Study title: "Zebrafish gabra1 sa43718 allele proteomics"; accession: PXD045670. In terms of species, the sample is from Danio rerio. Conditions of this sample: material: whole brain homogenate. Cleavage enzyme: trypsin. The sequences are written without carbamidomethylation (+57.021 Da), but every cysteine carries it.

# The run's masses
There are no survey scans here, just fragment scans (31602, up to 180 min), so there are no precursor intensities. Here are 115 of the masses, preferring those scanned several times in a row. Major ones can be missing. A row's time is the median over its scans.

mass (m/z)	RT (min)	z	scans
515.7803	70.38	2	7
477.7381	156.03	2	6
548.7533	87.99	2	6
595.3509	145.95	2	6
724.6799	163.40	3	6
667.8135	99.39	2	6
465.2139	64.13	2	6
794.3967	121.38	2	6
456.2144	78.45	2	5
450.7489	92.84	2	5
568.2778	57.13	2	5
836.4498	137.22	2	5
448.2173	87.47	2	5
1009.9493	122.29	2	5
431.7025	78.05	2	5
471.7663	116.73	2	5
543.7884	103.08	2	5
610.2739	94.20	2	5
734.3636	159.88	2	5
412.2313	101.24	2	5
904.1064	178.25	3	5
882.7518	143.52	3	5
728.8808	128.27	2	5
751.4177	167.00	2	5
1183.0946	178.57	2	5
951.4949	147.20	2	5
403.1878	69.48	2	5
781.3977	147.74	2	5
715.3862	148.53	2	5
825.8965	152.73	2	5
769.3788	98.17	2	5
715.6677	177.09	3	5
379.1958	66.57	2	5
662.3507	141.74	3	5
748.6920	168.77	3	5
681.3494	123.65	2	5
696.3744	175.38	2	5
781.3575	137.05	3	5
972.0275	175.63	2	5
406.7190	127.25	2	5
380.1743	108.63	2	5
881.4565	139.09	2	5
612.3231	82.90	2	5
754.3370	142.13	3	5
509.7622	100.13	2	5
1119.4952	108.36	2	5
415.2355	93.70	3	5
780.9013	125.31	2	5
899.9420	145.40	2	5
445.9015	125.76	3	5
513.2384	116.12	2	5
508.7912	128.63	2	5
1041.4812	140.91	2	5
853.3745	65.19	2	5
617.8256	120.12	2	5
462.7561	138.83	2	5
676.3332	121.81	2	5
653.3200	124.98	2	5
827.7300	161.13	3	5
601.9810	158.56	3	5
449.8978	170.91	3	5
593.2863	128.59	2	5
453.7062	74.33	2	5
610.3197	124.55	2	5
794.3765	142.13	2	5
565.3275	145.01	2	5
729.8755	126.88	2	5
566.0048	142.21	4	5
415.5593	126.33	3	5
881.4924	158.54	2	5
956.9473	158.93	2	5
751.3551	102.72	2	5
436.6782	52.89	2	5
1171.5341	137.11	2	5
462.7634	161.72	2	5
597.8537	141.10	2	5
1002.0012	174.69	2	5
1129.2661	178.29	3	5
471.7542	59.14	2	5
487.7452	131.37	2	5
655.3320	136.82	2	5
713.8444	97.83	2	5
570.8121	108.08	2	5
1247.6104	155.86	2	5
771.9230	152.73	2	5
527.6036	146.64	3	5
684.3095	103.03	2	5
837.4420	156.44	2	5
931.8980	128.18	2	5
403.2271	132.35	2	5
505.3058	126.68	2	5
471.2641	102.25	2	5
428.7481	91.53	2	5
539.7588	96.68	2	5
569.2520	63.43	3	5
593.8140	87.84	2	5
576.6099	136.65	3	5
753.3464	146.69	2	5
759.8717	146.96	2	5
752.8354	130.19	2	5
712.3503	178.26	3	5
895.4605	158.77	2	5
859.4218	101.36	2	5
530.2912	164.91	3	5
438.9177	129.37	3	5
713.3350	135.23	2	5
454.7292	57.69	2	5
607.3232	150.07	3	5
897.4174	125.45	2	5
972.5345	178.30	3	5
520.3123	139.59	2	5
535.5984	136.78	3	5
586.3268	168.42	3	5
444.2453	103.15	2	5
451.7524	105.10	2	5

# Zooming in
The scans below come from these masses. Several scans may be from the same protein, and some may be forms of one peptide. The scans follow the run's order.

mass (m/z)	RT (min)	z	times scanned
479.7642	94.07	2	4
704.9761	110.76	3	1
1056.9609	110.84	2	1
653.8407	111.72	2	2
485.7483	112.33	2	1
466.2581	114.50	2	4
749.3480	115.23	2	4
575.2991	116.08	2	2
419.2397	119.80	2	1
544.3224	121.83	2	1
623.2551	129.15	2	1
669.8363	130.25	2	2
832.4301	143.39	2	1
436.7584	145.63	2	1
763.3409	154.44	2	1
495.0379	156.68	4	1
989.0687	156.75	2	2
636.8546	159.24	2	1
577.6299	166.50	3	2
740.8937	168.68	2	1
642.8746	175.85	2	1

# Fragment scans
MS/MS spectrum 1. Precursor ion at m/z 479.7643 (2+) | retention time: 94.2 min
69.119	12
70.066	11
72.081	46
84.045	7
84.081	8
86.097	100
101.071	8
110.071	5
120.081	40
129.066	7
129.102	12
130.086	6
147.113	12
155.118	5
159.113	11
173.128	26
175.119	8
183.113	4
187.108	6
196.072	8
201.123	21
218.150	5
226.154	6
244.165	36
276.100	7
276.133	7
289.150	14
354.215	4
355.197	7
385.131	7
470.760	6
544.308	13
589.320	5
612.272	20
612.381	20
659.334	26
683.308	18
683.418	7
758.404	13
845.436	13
Annotation:
70.066: Imm-P
72.081: Imm-V
84.045: Imm-Q-NH3
84.081: Imm-K-NH3
86.097: Imm-L/I
101.071: Imm-Q
129.102: y1-H2O
130.086: y1-NH3
147.113: y1
159.113: int. SV-CO
173.128: a2
183.113: b2-H2O
187.108: int. SV
201.123: b2
226.154: y2-H2O
244.165: y2
354.215: y3-H2O
355.197: y3-NH3
470.760: precursor-H2O^2+
544.308: y5
659.334: y6
758.404: y7
845.436: y8
Candidate: LSVDTAQPK
Posterior probability: 99%
From: Hyaluronan and proteoglycan link protein 1 (hapln1b, E7FBW8)

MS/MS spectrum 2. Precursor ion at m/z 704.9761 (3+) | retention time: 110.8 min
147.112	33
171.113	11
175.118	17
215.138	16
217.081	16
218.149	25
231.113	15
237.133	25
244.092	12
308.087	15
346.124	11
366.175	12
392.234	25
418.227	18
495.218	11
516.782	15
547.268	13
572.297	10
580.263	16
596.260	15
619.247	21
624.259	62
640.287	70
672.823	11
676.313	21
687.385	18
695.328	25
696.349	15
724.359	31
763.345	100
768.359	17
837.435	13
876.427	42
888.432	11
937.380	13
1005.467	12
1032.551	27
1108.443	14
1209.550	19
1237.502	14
Annotation:
147.112: y1
217.081: int. TD
218.149: y2
237.133: b2
244.092: int. NE
346.124: int. SEE
366.175: b3
418.227: y4
495.218: b4
547.268: y5
580.263: y11-NH3^2+
596.260: a5
619.247: b11^2+
624.259: b5
676.313: y6
763.345: y7
876.427: y8
937.380: b8
1005.467: y9
1108.443: b10
1237.502: b11
Candidate: VHEEEPTDGNEISEEAEAK
Posterior probability: 99%
From: Uncharacterized protein LOC327541 (fi16e01, F1Q9S3)

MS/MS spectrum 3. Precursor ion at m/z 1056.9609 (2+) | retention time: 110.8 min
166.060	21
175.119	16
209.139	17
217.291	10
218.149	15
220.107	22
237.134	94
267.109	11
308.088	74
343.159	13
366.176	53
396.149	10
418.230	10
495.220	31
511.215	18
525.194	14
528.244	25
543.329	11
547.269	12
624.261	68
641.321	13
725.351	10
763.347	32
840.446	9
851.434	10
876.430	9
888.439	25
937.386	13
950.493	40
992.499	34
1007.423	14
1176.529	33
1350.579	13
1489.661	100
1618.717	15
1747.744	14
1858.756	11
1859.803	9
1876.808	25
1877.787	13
The same neutral mass as scan 2, at another charge and at about the same time. The peaks in common include scan 2's b4, b5, b8, y2, y4, y5, y7 and y8.
Annotation:
209.139: a2
218.149: y2
237.134: b2
267.109: int. HE
366.176: b3
396.149: int. HEE
418.230: y4
495.220: b4
525.194: int. HEEE
547.269: y5
624.261: b5
763.347: y7
876.430: y8
937.386: b8
1007.423: y18^2+
1176.529: y11
1350.579: b12
1489.661: y14
1618.717: y15
1747.744: y16
1858.756: y17-H2O
1876.808: y17
1877.787: b17-H2O
Candidate: VHEEEPTDGNEISEEAEAK
Posterior probability: 99%
From: Uncharacterized protein LOC327541 (fi16e01, F1Q9S3)

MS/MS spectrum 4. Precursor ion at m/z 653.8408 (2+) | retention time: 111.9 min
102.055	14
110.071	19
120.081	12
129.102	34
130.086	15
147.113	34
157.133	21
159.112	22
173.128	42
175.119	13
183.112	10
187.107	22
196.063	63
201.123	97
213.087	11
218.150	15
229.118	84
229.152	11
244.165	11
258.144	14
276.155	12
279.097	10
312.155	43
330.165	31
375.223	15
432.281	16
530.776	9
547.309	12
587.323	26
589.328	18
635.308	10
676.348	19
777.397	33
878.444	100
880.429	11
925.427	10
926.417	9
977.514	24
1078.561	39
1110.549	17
Annotation:
102.055: Imm-E
129.102: y1-H2O
130.086: y1-NH3
147.113: y1
201.123: a2
218.150: y2
229.118: b2
312.155: b3-H2O
330.165: b3
432.281: y4
530.776: y10-H2O^2+
547.309: y5
676.348: y6
777.397: y7
878.444: y8
977.514: y9
1078.561: y10
Candidate: VETVTTEDTLAK
Posterior probability: 99%
From: Uncharacterized protein LOC327541 (fi16e01, F1Q9S3)

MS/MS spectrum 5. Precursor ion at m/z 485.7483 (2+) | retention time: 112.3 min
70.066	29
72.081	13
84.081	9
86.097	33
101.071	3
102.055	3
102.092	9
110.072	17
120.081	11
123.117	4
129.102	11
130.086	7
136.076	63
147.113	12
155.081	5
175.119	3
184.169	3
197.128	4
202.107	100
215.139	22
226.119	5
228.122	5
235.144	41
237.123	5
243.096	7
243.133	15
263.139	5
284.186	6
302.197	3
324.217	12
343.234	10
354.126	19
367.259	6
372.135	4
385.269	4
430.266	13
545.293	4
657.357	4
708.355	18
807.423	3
Annotation:
70.066: Imm-P
72.081: Imm-V
84.081: Imm-K-NH3
129.102: y1-H2O
130.086: y1-NH3
136.076: Imm-Y
147.113: y1
235.144: a2
263.139: b2
343.234: y3
430.266: y4
545.293: y5
708.355: y6
807.423: y7
Candidate: YVYDSPVK
Posterior probability: 99%
From: NADH dehydrogenase [ubiquinone] 1 beta subcomplex subunit 5, mitochondrial isoform X1 (ndufb5, A0AC58JSR1)

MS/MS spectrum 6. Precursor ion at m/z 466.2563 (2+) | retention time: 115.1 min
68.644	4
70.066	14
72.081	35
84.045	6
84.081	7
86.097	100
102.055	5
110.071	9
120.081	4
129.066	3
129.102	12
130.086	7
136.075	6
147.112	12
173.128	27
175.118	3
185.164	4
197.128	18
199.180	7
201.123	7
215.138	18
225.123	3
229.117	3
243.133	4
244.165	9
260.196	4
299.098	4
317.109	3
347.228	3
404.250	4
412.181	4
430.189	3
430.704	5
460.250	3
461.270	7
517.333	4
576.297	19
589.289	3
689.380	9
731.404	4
Annotation:
84.045: Imm-E-H2O
84.081: Imm-K-NH3
86.097: Imm-L/I
102.055: a1
129.102: y1-H2O
130.086: y1-NH3
147.112: y1
173.128: int. SI-CO
201.123: int. SI
215.138: a2
225.123: b2-H2O
229.117: int. ID
243.133: b2
260.196: y2
299.098: int. DNS-H2O
317.109: int. DNS
347.228: y3
430.189: int. IDNS
461.270: y4
576.297: y5
689.380: y6
Candidate: ELIDNSIK
Posterior probability: 90%
From: NADH dehydrogenase [ubiquinone] 1 beta subcomplex subunit 5, mitochondrial isoform X1 (ndufb5, A0AC58JSR1)

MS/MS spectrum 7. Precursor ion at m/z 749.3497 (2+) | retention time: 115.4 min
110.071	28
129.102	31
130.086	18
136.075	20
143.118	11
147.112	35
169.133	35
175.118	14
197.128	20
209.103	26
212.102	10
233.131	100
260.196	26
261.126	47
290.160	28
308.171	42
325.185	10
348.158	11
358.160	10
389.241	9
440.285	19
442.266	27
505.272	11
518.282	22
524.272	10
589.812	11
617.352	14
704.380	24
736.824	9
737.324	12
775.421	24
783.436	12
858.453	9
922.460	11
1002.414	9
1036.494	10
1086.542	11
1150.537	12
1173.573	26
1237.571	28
Annotation:
129.102: y1-H2O
130.086: y1-NH3
147.112: y1
197.128: b2-CH4SO
233.131: a2
260.196: y2
261.126: b2
348.158: b3
358.160: int. VEE
389.241: y3
518.282: y4
617.352: y5
704.380: y6
775.421: y7
858.453: y8-CH4SO
922.460: y8
1036.494: y9
1086.542: y10-CH4SO
1150.537: y10
1173.573: y11-CH4SO
1237.571: y11
Candidate: M[+15.9949]LSNNM[+15.9949]ASVEELK
Posterior probability: 99%
From: Pyruvate dehydrogenase E1 subunit alpha 1a isoform X1 (pdha1a, A0AC58JI97)

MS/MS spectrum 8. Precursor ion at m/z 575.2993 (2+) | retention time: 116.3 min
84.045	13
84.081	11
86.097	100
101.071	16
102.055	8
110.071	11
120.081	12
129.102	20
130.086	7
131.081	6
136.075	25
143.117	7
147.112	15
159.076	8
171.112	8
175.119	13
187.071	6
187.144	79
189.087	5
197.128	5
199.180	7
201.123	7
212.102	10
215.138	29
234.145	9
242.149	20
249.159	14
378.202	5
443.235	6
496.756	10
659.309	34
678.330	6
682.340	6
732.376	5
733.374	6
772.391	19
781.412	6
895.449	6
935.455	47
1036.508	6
Annotation:
84.045: Imm-E-H2O
86.097: Imm-L/I
102.055: Imm-E
136.075: Imm-Y
175.119: y1
187.144: a2
197.128: b2-H2O
201.123: int. IS
215.138: b2
378.202: b3
443.235: y4
659.309: y6
772.391: y7
935.455: y8
Candidate: TIYISENGPR
Posterior probability: 99%
From: Hyaluronan and proteoglycan link protein 1 (hapln1b, E7FBW8)

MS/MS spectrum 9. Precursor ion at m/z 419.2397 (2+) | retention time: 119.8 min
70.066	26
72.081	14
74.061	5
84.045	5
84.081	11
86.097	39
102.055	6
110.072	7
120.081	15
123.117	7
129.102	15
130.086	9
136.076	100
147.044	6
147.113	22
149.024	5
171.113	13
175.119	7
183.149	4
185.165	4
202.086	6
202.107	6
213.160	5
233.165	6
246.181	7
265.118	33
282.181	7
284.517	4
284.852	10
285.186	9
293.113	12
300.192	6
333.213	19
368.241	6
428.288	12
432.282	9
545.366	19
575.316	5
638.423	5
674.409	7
Annotation:
72.081: Imm-V
84.045: Imm-E-H2O
84.081: Imm-K-NH3
86.097: Imm-L/I
102.055: Imm-E
129.102: y1-H2O
130.086: y1-NH3
136.076: Imm-Y
147.113: y1
185.165: int. LV-CO
213.160: int. LV
246.181: y2
265.118: a2
282.181: int. LVS-H2O
293.113: b2
300.192: int. LVS
333.213: y3
432.282: y4
545.366: y5
674.409: y6
Candidate: YELVSVK
Posterior probability: 99%
From: Interleukin enhancer-binding factor 3a (ilf3a, F1QZW7)

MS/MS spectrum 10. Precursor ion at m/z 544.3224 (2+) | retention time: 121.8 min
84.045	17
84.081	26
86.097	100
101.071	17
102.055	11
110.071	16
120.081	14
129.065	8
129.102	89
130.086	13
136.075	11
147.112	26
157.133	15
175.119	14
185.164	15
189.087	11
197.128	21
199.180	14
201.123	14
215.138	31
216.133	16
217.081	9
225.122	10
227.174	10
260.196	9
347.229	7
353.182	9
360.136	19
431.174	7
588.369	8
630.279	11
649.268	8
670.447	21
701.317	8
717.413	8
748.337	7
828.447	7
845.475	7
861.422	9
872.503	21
Annotation:
84.081: Imm-K-NH3
86.097: Imm-L/I
129.102: y1-H2O
130.086: y1-NH3
147.112: y1
216.133: b2
260.196: y2
670.447: y6
828.447: b8
872.503: y8
Candidate: SKSDPISLLK
Posterior probability: 90%
From: Pyruvate dehydrogenase E1 subunit alpha 1a isoform X1 (pdha1a, A0AC58JI97)

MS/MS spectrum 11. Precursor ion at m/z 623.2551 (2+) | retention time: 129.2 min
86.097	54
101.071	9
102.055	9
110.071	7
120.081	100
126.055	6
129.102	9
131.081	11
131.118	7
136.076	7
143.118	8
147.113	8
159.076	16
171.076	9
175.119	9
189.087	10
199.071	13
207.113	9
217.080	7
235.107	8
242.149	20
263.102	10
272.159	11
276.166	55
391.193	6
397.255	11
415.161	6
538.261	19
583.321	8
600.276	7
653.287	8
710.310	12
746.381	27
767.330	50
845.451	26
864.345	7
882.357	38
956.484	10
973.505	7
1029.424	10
Annotation:
102.055: a1
120.081: Imm-F
175.119: y1
189.087: a2
199.071: b2-H2O
207.113: int. SF-CO
217.080: b2
235.107: int. SF
263.102: int. FD
276.166: y2
391.193: y3
538.261: y4
653.287: y5
710.310: y6
767.330: y7
864.345: y8-H2O
882.357: y8
1029.424: y9
Candidate: ESFDGGDFDTR
Posterior probability: 99%
From: Interleukin enhancer-binding factor 3a (ilf3a, F1QZW7)
Likely co-fragmented peptide: SALQVYADHLK (2+, m/z 622.83): y1 147.113, b2 159.076, b3 272.159, y3 397.255, y5 583.321, y6 746.381, y7 845.451, y8 973.505

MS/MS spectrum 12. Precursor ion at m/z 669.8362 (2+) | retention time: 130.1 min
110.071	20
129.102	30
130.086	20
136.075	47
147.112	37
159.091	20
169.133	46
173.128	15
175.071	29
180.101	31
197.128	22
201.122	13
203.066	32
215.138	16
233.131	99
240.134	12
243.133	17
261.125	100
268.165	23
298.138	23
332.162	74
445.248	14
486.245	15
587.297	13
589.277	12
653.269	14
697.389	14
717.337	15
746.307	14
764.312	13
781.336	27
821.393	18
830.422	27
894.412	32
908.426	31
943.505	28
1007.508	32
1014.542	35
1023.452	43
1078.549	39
Annotation:
129.102: y1-H2O
130.086: y1-NH3
147.112: y1
197.128: b2-CH4SO
233.131: a2
261.125: b2
268.165: b3-CH4SO
332.162: b3
445.248: b4
589.277: y5-CH4SO
653.269: y5
717.337: y6-CH4SO
764.312: y6-NH3
781.336: y6
830.422: y7-CH4SO
894.412: y7
943.505: y8-CH4SO
1007.508: y8
1014.542: y9-CH4SO
1078.549: y9
Candidate: M[+15.9949]LALIQM[+15.9949]ETEK
Posterior probability: 99%
From: NADH dehydrogenase [ubiquinone] 1 beta subcomplex subunit 5, mitochondrial isoform X1 (ndufb5, A0AC58JSR1)
Likely co-fragmented peptide: DSLDSSFTHAMK (2+, m/z 669.80): b2 203.066, y4 486.245, y5 587.297, y7 821.393, y8 908.426, y9 1023.452

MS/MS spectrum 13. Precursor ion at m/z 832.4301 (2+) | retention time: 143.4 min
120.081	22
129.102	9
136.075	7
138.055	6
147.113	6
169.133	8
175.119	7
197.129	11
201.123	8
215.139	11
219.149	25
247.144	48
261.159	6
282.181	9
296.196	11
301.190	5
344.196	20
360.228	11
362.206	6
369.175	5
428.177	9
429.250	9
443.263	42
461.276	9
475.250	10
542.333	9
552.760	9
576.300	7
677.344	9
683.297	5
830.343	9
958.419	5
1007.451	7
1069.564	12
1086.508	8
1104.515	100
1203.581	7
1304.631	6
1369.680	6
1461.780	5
Annotation:
120.081: Imm-F
129.102: y1-H2O
147.113: y1
169.133: int. VP-CO
197.129: int. VP
201.123: int. TV
215.139: int. LT
219.149: a2
247.144: b2
261.159: int. FL
344.196: int. FLT-H2O
360.228: b3
362.206: int. FLT
428.177: int. PSQD
443.263: b4-H2O
461.276: b4
475.250: y4
542.333: b5-H2O
552.760: y10^2+
576.300: y5
677.344: y6
1086.508: y10-H2O
1104.515: y10
1203.581: y11
1304.631: y12
Candidate: VFLTVPSQDTTAEQK
Posterior probability: 99%
From: Laminin alpha 4 (lama4, Q2TJF5)

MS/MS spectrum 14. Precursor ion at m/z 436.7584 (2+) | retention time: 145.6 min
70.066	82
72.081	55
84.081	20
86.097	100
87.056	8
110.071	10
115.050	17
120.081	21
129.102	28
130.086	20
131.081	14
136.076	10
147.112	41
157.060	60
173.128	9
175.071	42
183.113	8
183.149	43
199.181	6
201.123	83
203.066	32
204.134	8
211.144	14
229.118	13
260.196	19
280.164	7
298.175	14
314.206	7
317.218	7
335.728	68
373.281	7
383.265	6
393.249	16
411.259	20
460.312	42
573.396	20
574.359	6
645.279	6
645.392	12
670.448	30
Compared with scan 10, the neutral mass is about 215.13 Da lighter. The peaks in common include scan 10's y1, y2 and y6.
Annotation:
70.066: Imm-P
84.081: Imm-K-NH3
86.097: Imm-L/I
129.102: y1-H2O
130.086: y1-NH3
147.112: y1
173.128: int. IS-CO
175.071: a2
183.113: int. IS-H2O
183.149: int. PI-CO
201.123: int. IS
203.066: b2
211.144: int. PI
260.196: y2
280.164: int. PIS-H2O
298.175: int. PIS
314.206: int. ISL
335.728: y6^2+
373.281: y3
411.259: int. PISL
460.312: y4
573.396: y5
670.448: y6
Candidate: SDPISLLK
Posterior probability: 99%
From: Pyruvate dehydrogenase E1 subunit alpha 1a isoform X1 (pdha1a, A0AC58JI97)

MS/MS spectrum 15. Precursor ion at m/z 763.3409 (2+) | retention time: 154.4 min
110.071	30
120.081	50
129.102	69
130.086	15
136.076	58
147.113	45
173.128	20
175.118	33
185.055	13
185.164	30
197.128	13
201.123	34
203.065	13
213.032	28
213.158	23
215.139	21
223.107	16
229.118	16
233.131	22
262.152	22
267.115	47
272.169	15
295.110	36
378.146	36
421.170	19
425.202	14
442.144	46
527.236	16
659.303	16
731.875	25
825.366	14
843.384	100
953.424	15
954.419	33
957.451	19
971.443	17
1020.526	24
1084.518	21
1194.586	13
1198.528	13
Annotation:
120.081: Imm-F
129.102: y1-H2O
130.086: y1-NH3
136.076: Imm-Y
147.113: y1
267.115: a2
295.110: b2
378.146: b3-CH4SO
425.202: y3
442.144: b3
659.303: y5
825.366: y7-H2O
843.384: y7
953.424: y8-H2O
971.443: y8
1084.518: y9
Candidate: M[+15.9949]FM[+15.9949]IQPSSFYDK
Posterior probability: 99%
From: NADH dehydrogenase [ubiquinone] 1 beta subcomplex subunit 5, mitochondrial isoform X1 (ndufb5, A0AC58JSR1)

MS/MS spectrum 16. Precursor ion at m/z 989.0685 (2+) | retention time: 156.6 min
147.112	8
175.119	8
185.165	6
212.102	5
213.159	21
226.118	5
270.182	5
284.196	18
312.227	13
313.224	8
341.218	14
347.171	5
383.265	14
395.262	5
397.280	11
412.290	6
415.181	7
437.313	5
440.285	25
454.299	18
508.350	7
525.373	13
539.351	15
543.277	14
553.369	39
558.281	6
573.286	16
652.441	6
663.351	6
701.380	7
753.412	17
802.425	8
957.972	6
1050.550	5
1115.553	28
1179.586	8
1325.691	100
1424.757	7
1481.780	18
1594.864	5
Annotation:
147.112: y1
185.165: a2
213.159: b2
270.182: int. LGV
284.196: int. LVA
312.227: b3
341.218: int. VALG
383.265: b4
397.280: int. LVAL
415.181: int. PSET
525.373: a6
543.277: int. PSETK
553.369: b6
558.281: y10^2+
573.286: y5
652.441: b7
663.351: y12^2+
701.380: y6
802.425: y7
1115.553: y10
1325.691: y12
1424.757: y13
1481.780: y14
1594.864: y15
Candidate: VLVALGVPLPSETKPAEEK
Posterior probability: 99%
From: Interleukin enhancer-binding factor 3a (ilf3a, F1QZW7)

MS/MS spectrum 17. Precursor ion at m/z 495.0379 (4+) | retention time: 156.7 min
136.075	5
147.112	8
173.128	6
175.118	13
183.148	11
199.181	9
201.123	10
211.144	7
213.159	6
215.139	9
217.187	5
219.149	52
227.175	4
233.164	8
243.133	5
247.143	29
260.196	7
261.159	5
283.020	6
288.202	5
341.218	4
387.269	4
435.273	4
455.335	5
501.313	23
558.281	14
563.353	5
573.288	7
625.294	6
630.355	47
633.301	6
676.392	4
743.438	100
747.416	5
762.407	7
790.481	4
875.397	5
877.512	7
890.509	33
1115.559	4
Same neutral mass as scan 16, in a different charge state and at about the same time. Recurring here: that scan's b2, y1, y5, y10 and y10^2+.
Annotation:
147.112: y1
213.159: b2
558.281: y10^2+
573.288: y5
1115.559: y10
Candidate: VLVALGVPLPSETKPAEEK
Posterior probability: 60%
From: Interleukin enhancer-binding factor 3a (ilf3a, F1QZW7), if the peptide is right
Likely co-fragmented peptide: VFLENVIR (2+, m/z 495.29): y1 175.118, b2 247.143, y2 288.202, y3 387.269, y4 501.313, y5 630.355, y6 743.438, y7 890.509

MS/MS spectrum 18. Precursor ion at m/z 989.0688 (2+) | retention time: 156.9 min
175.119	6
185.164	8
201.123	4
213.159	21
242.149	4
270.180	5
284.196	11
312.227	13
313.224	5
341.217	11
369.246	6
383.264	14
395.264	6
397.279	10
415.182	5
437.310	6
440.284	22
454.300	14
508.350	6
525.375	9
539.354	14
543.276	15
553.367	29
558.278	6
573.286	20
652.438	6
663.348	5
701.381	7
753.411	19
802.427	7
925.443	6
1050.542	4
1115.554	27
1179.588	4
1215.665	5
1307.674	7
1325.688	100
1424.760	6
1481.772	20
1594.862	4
The same precursor as scan 16 and at about the same time. Shared peaks include scan 16's y7, y10, y10^2+, y12, y12^2+, y13, y14 and y15.
Annotation:
185.164: a2
213.159: b2
242.149: int. ALG
270.180: int. LGV
284.196: int. LVA
312.227: b3
341.217: int. VALG
383.264: b4
397.279: int. LVAL
415.182: int. PSET
525.375: a6
543.276: int. PSETK
553.367: b6
558.278: y10^2+
573.286: y5
652.438: b7
663.348: y12^2+
701.381: y6
802.427: y7
1115.554: y10
1307.674: y12-H2O
1325.688: y12
1424.760: y13
1481.772: y14
1594.862: y15
Candidate: VLVALGVPLPSETKPAEEK
Posterior probability: 99%
From: Interleukin enhancer-binding factor 3a (ilf3a, F1QZW7)

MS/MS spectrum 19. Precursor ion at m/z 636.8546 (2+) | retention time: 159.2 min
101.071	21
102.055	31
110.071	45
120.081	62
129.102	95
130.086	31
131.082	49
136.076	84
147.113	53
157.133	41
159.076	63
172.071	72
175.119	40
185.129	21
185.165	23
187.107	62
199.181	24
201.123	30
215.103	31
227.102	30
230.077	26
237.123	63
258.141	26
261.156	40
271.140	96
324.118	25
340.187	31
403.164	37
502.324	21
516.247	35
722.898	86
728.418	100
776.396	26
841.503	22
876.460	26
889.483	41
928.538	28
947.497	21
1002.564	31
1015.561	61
Annotation:
102.055: Imm-E
129.102: y1-H2O
130.086: y1-NH3
147.113: y1
172.071: b2
261.156: y2
271.140: b3
403.164: int. LCE
516.247: int. ILCE
776.396: y6
889.483: y7
1002.564: y8
Candidate: NGVILCELINK
Posterior probability: 99%
From: Calponin (cnn2, A0A8M9Q784)

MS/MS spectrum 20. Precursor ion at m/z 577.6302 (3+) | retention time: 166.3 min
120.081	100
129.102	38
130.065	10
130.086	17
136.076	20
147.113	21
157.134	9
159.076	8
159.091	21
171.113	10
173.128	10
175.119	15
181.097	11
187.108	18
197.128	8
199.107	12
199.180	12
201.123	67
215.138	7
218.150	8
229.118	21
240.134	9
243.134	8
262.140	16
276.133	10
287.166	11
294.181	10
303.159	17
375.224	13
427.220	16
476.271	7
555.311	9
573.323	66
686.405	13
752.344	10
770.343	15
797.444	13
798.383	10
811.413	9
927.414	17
Annotation:
120.081: Imm-F
129.102: y1-H2O
130.086: y1-NH3
147.113: y1
159.091: Imm-W
171.113: int. PT-CO
181.097: int. PT-H2O
197.128: int. TI-H2O
199.107: int. PT
201.123: int. ID-CO
215.138: int. TI
229.118: int. ID
240.134: b2-H2O
262.140: y2
276.133: int. FQ
287.166: y5^2+
375.224: y3
427.220: int. PTID
476.271: y4
555.311: y5-H2O
573.323: y5
686.405: y6
752.344: b7-H2O
770.343: b7
797.444: y7-NH3
Candidate: EKGDGPWFQIPTIDK
Posterior probability: 99%
From: NADH dehydrogenase [ubiquinone] 1 beta subcomplex subunit 5, mitochondrial isoform X1 (ndufb5, A0AC58JSR1)

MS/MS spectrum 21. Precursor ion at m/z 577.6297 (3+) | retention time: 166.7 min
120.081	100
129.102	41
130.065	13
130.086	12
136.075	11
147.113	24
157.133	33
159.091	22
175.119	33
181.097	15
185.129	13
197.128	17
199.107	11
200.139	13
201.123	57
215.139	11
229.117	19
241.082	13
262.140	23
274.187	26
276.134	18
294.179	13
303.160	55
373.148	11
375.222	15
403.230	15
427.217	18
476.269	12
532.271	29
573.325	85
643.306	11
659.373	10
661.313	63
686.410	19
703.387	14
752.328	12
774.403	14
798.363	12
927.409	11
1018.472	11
The same precursor as scan 20 and at about the same time. Shared peaks include that scan's y1, y2, y3, y4, y5 and y6.
Annotation:
120.081: Imm-F
129.102: y1-H2O
130.086: y1-NH3
147.113: y1
159.091: Imm-W
262.140: y2
375.222: y3
427.217: int. PTID
476.269: y4
573.325: y5
686.410: y6
752.328: b7-H2O
Candidate: EKGDGPWFQIPTIDK
Posterior probability: 90%
From: NADH dehydrogenase [ubiquinone] 1 beta subcomplex subunit 5, mitochondrial isoform X1 (ndufb5, A0AC58JSR1)

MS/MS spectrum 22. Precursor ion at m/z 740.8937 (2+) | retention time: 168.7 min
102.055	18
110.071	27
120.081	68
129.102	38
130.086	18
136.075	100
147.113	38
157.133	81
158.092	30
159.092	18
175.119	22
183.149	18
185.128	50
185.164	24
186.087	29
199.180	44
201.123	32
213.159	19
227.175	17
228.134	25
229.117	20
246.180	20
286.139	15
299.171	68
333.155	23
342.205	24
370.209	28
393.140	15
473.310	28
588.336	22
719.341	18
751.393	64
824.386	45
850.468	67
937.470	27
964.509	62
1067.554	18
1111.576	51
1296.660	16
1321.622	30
Annotation:
120.081: Imm-F
129.102: y1-H2O
130.086: y1-NH3
136.075: Imm-Y
147.113: y1
157.133: a2
158.092: int. NA-CO
185.128: b2
185.164: int. IV-CO
186.087: int. NA
213.159: int. IV
228.134: int. LN
246.180: y2
299.171: b3
333.155: int. NAF
370.209: b4
393.140: int. YDN
473.310: y4
588.336: y5
751.393: y6
850.468: y7
964.509: y8
1111.576: y9
1296.660: y11
Candidate: ALNAFNVYDNIVK
Posterior probability: 99%
From: Laminin alpha 4 (lama4, Q2TJF5)

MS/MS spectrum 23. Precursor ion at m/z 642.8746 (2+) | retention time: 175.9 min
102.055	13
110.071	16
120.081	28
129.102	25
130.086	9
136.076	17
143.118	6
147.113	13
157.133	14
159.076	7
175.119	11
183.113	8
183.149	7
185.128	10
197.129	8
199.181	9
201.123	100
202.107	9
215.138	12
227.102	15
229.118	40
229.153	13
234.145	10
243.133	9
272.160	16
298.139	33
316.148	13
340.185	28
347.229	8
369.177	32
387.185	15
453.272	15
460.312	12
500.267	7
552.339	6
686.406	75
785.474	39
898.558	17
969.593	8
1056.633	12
Annotation:
102.055: Imm-E
129.102: y1-H2O
130.086: y1-NH3
147.113: y1
157.133: int. AI-CO
159.076: int. SA
185.128: int. AI
197.129: int. VP
201.123: a2
215.138: int. EL-CO
227.102: int. PE
229.118: b2
234.145: y2
243.133: int. EL
272.160: int. LSA
298.139: b3-H2O
316.148: b3
340.185: int. PEL
347.229: y3
369.177: b4-H2O
387.185: b4
453.272: int. PELL
460.312: y4
500.267: b5
686.406: y6
785.474: y7
898.558: y8
969.593: y9
1056.633: y10
Candidate: DLSAIVPELLSK
Posterior probability: 99%
From: Laminin alpha 4 (lama4, Q2TJF5)

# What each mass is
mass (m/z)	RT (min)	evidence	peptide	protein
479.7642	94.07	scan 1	LSVDTAQPK	hapln1b
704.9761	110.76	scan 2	VHEEEPTDGNEISEEAEAK	fi16e01
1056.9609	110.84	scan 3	VHEEEPTDGNEISEEAEAK	fi16e01
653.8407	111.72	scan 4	VETVTTEDTLAK	fi16e01
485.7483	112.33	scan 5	YVYDSPVK	ndufb5
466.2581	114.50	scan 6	ELIDNSIK	ndufb5
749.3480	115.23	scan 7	M[+15.9949]LSNNM[+15.9949]ASVEELK	pdha1a
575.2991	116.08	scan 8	TIYISENGPR	hapln1b
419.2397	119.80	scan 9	YELVSVK	ilf3a
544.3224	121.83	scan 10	SKSDPISLLK	pdha1a
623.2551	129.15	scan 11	ESFDGGDFDTR	ilf3a
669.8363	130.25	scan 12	M[+15.9949]LALIQM[+15.9949]ETEK	ndufb5
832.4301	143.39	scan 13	VFLTVPSQDTTAEQK	lama4
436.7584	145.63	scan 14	SDPISLLK	pdha1a
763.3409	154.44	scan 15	M[+15.9949]FM[+15.9949]IQPSSFYDK	ndufb5
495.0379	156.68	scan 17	VLVALGVPLPSETKPAEEK (uncertain)	ilf3a, if the peptide is right
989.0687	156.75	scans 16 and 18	VLVALGVPLPSETKPAEEK	ilf3a
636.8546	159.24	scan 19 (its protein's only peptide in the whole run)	NGVILCELINK	cnn2 (rests on one peptide)
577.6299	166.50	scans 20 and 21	EKGDGPWFQIPTIDK	ndufb5
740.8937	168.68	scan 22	ALNAFNVYDNIVK	lama4
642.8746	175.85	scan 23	DLSAIVPELLSK	lama4

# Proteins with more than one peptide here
- Scans 1 and 8: 2 peptides of Hyaluronan and proteoglycan link protein 1 (hapln1b, E7FBW8). These scans cover residues 31-49 of its 353 residues.
- Scans 2, 3 and 4: 2 peptides of Uncharacterized protein LOC327541 (fi16e01, F1Q9S3). These scans cover residues 335-346 and 369-387 of its 612 residues.
- Scans 5, 6, 12, 15, 20 and 21: 5 peptides of NADH dehydrogenase [ubiquinone] 1 beta subcomplex subunit 5, mitochondrial isoform X1 (ndufb5, A0AC58JSR1). These scans cover residues 104-115, 174-181, 186-196 and 212-234 of its 239 residues.
- Scans 7, 10 and 14: 3 peptides of Pyruvate dehydrogenase E1 subunit alpha 1a isoform X1 (pdha1a, A0AC58JI97). These scans cover residues 526-535 and 538-550 of its 604 residues.
- Scans 9, 11, 16 and 18: 3 peptides of Interleukin enhancer-binding factor 3a (ilf3a, F1QZW7). These scans cover residues 437-447, 518-536 and 587-593 of its 820 residues. Scan 17 may belong here too.
- Scans 13, 22 and 23: 3 peptides of Laminin alpha 4 (lama4, Q2TJF5). These scans cover residues 677-689, 845-856 and 1000-1014 of its 1871 residues.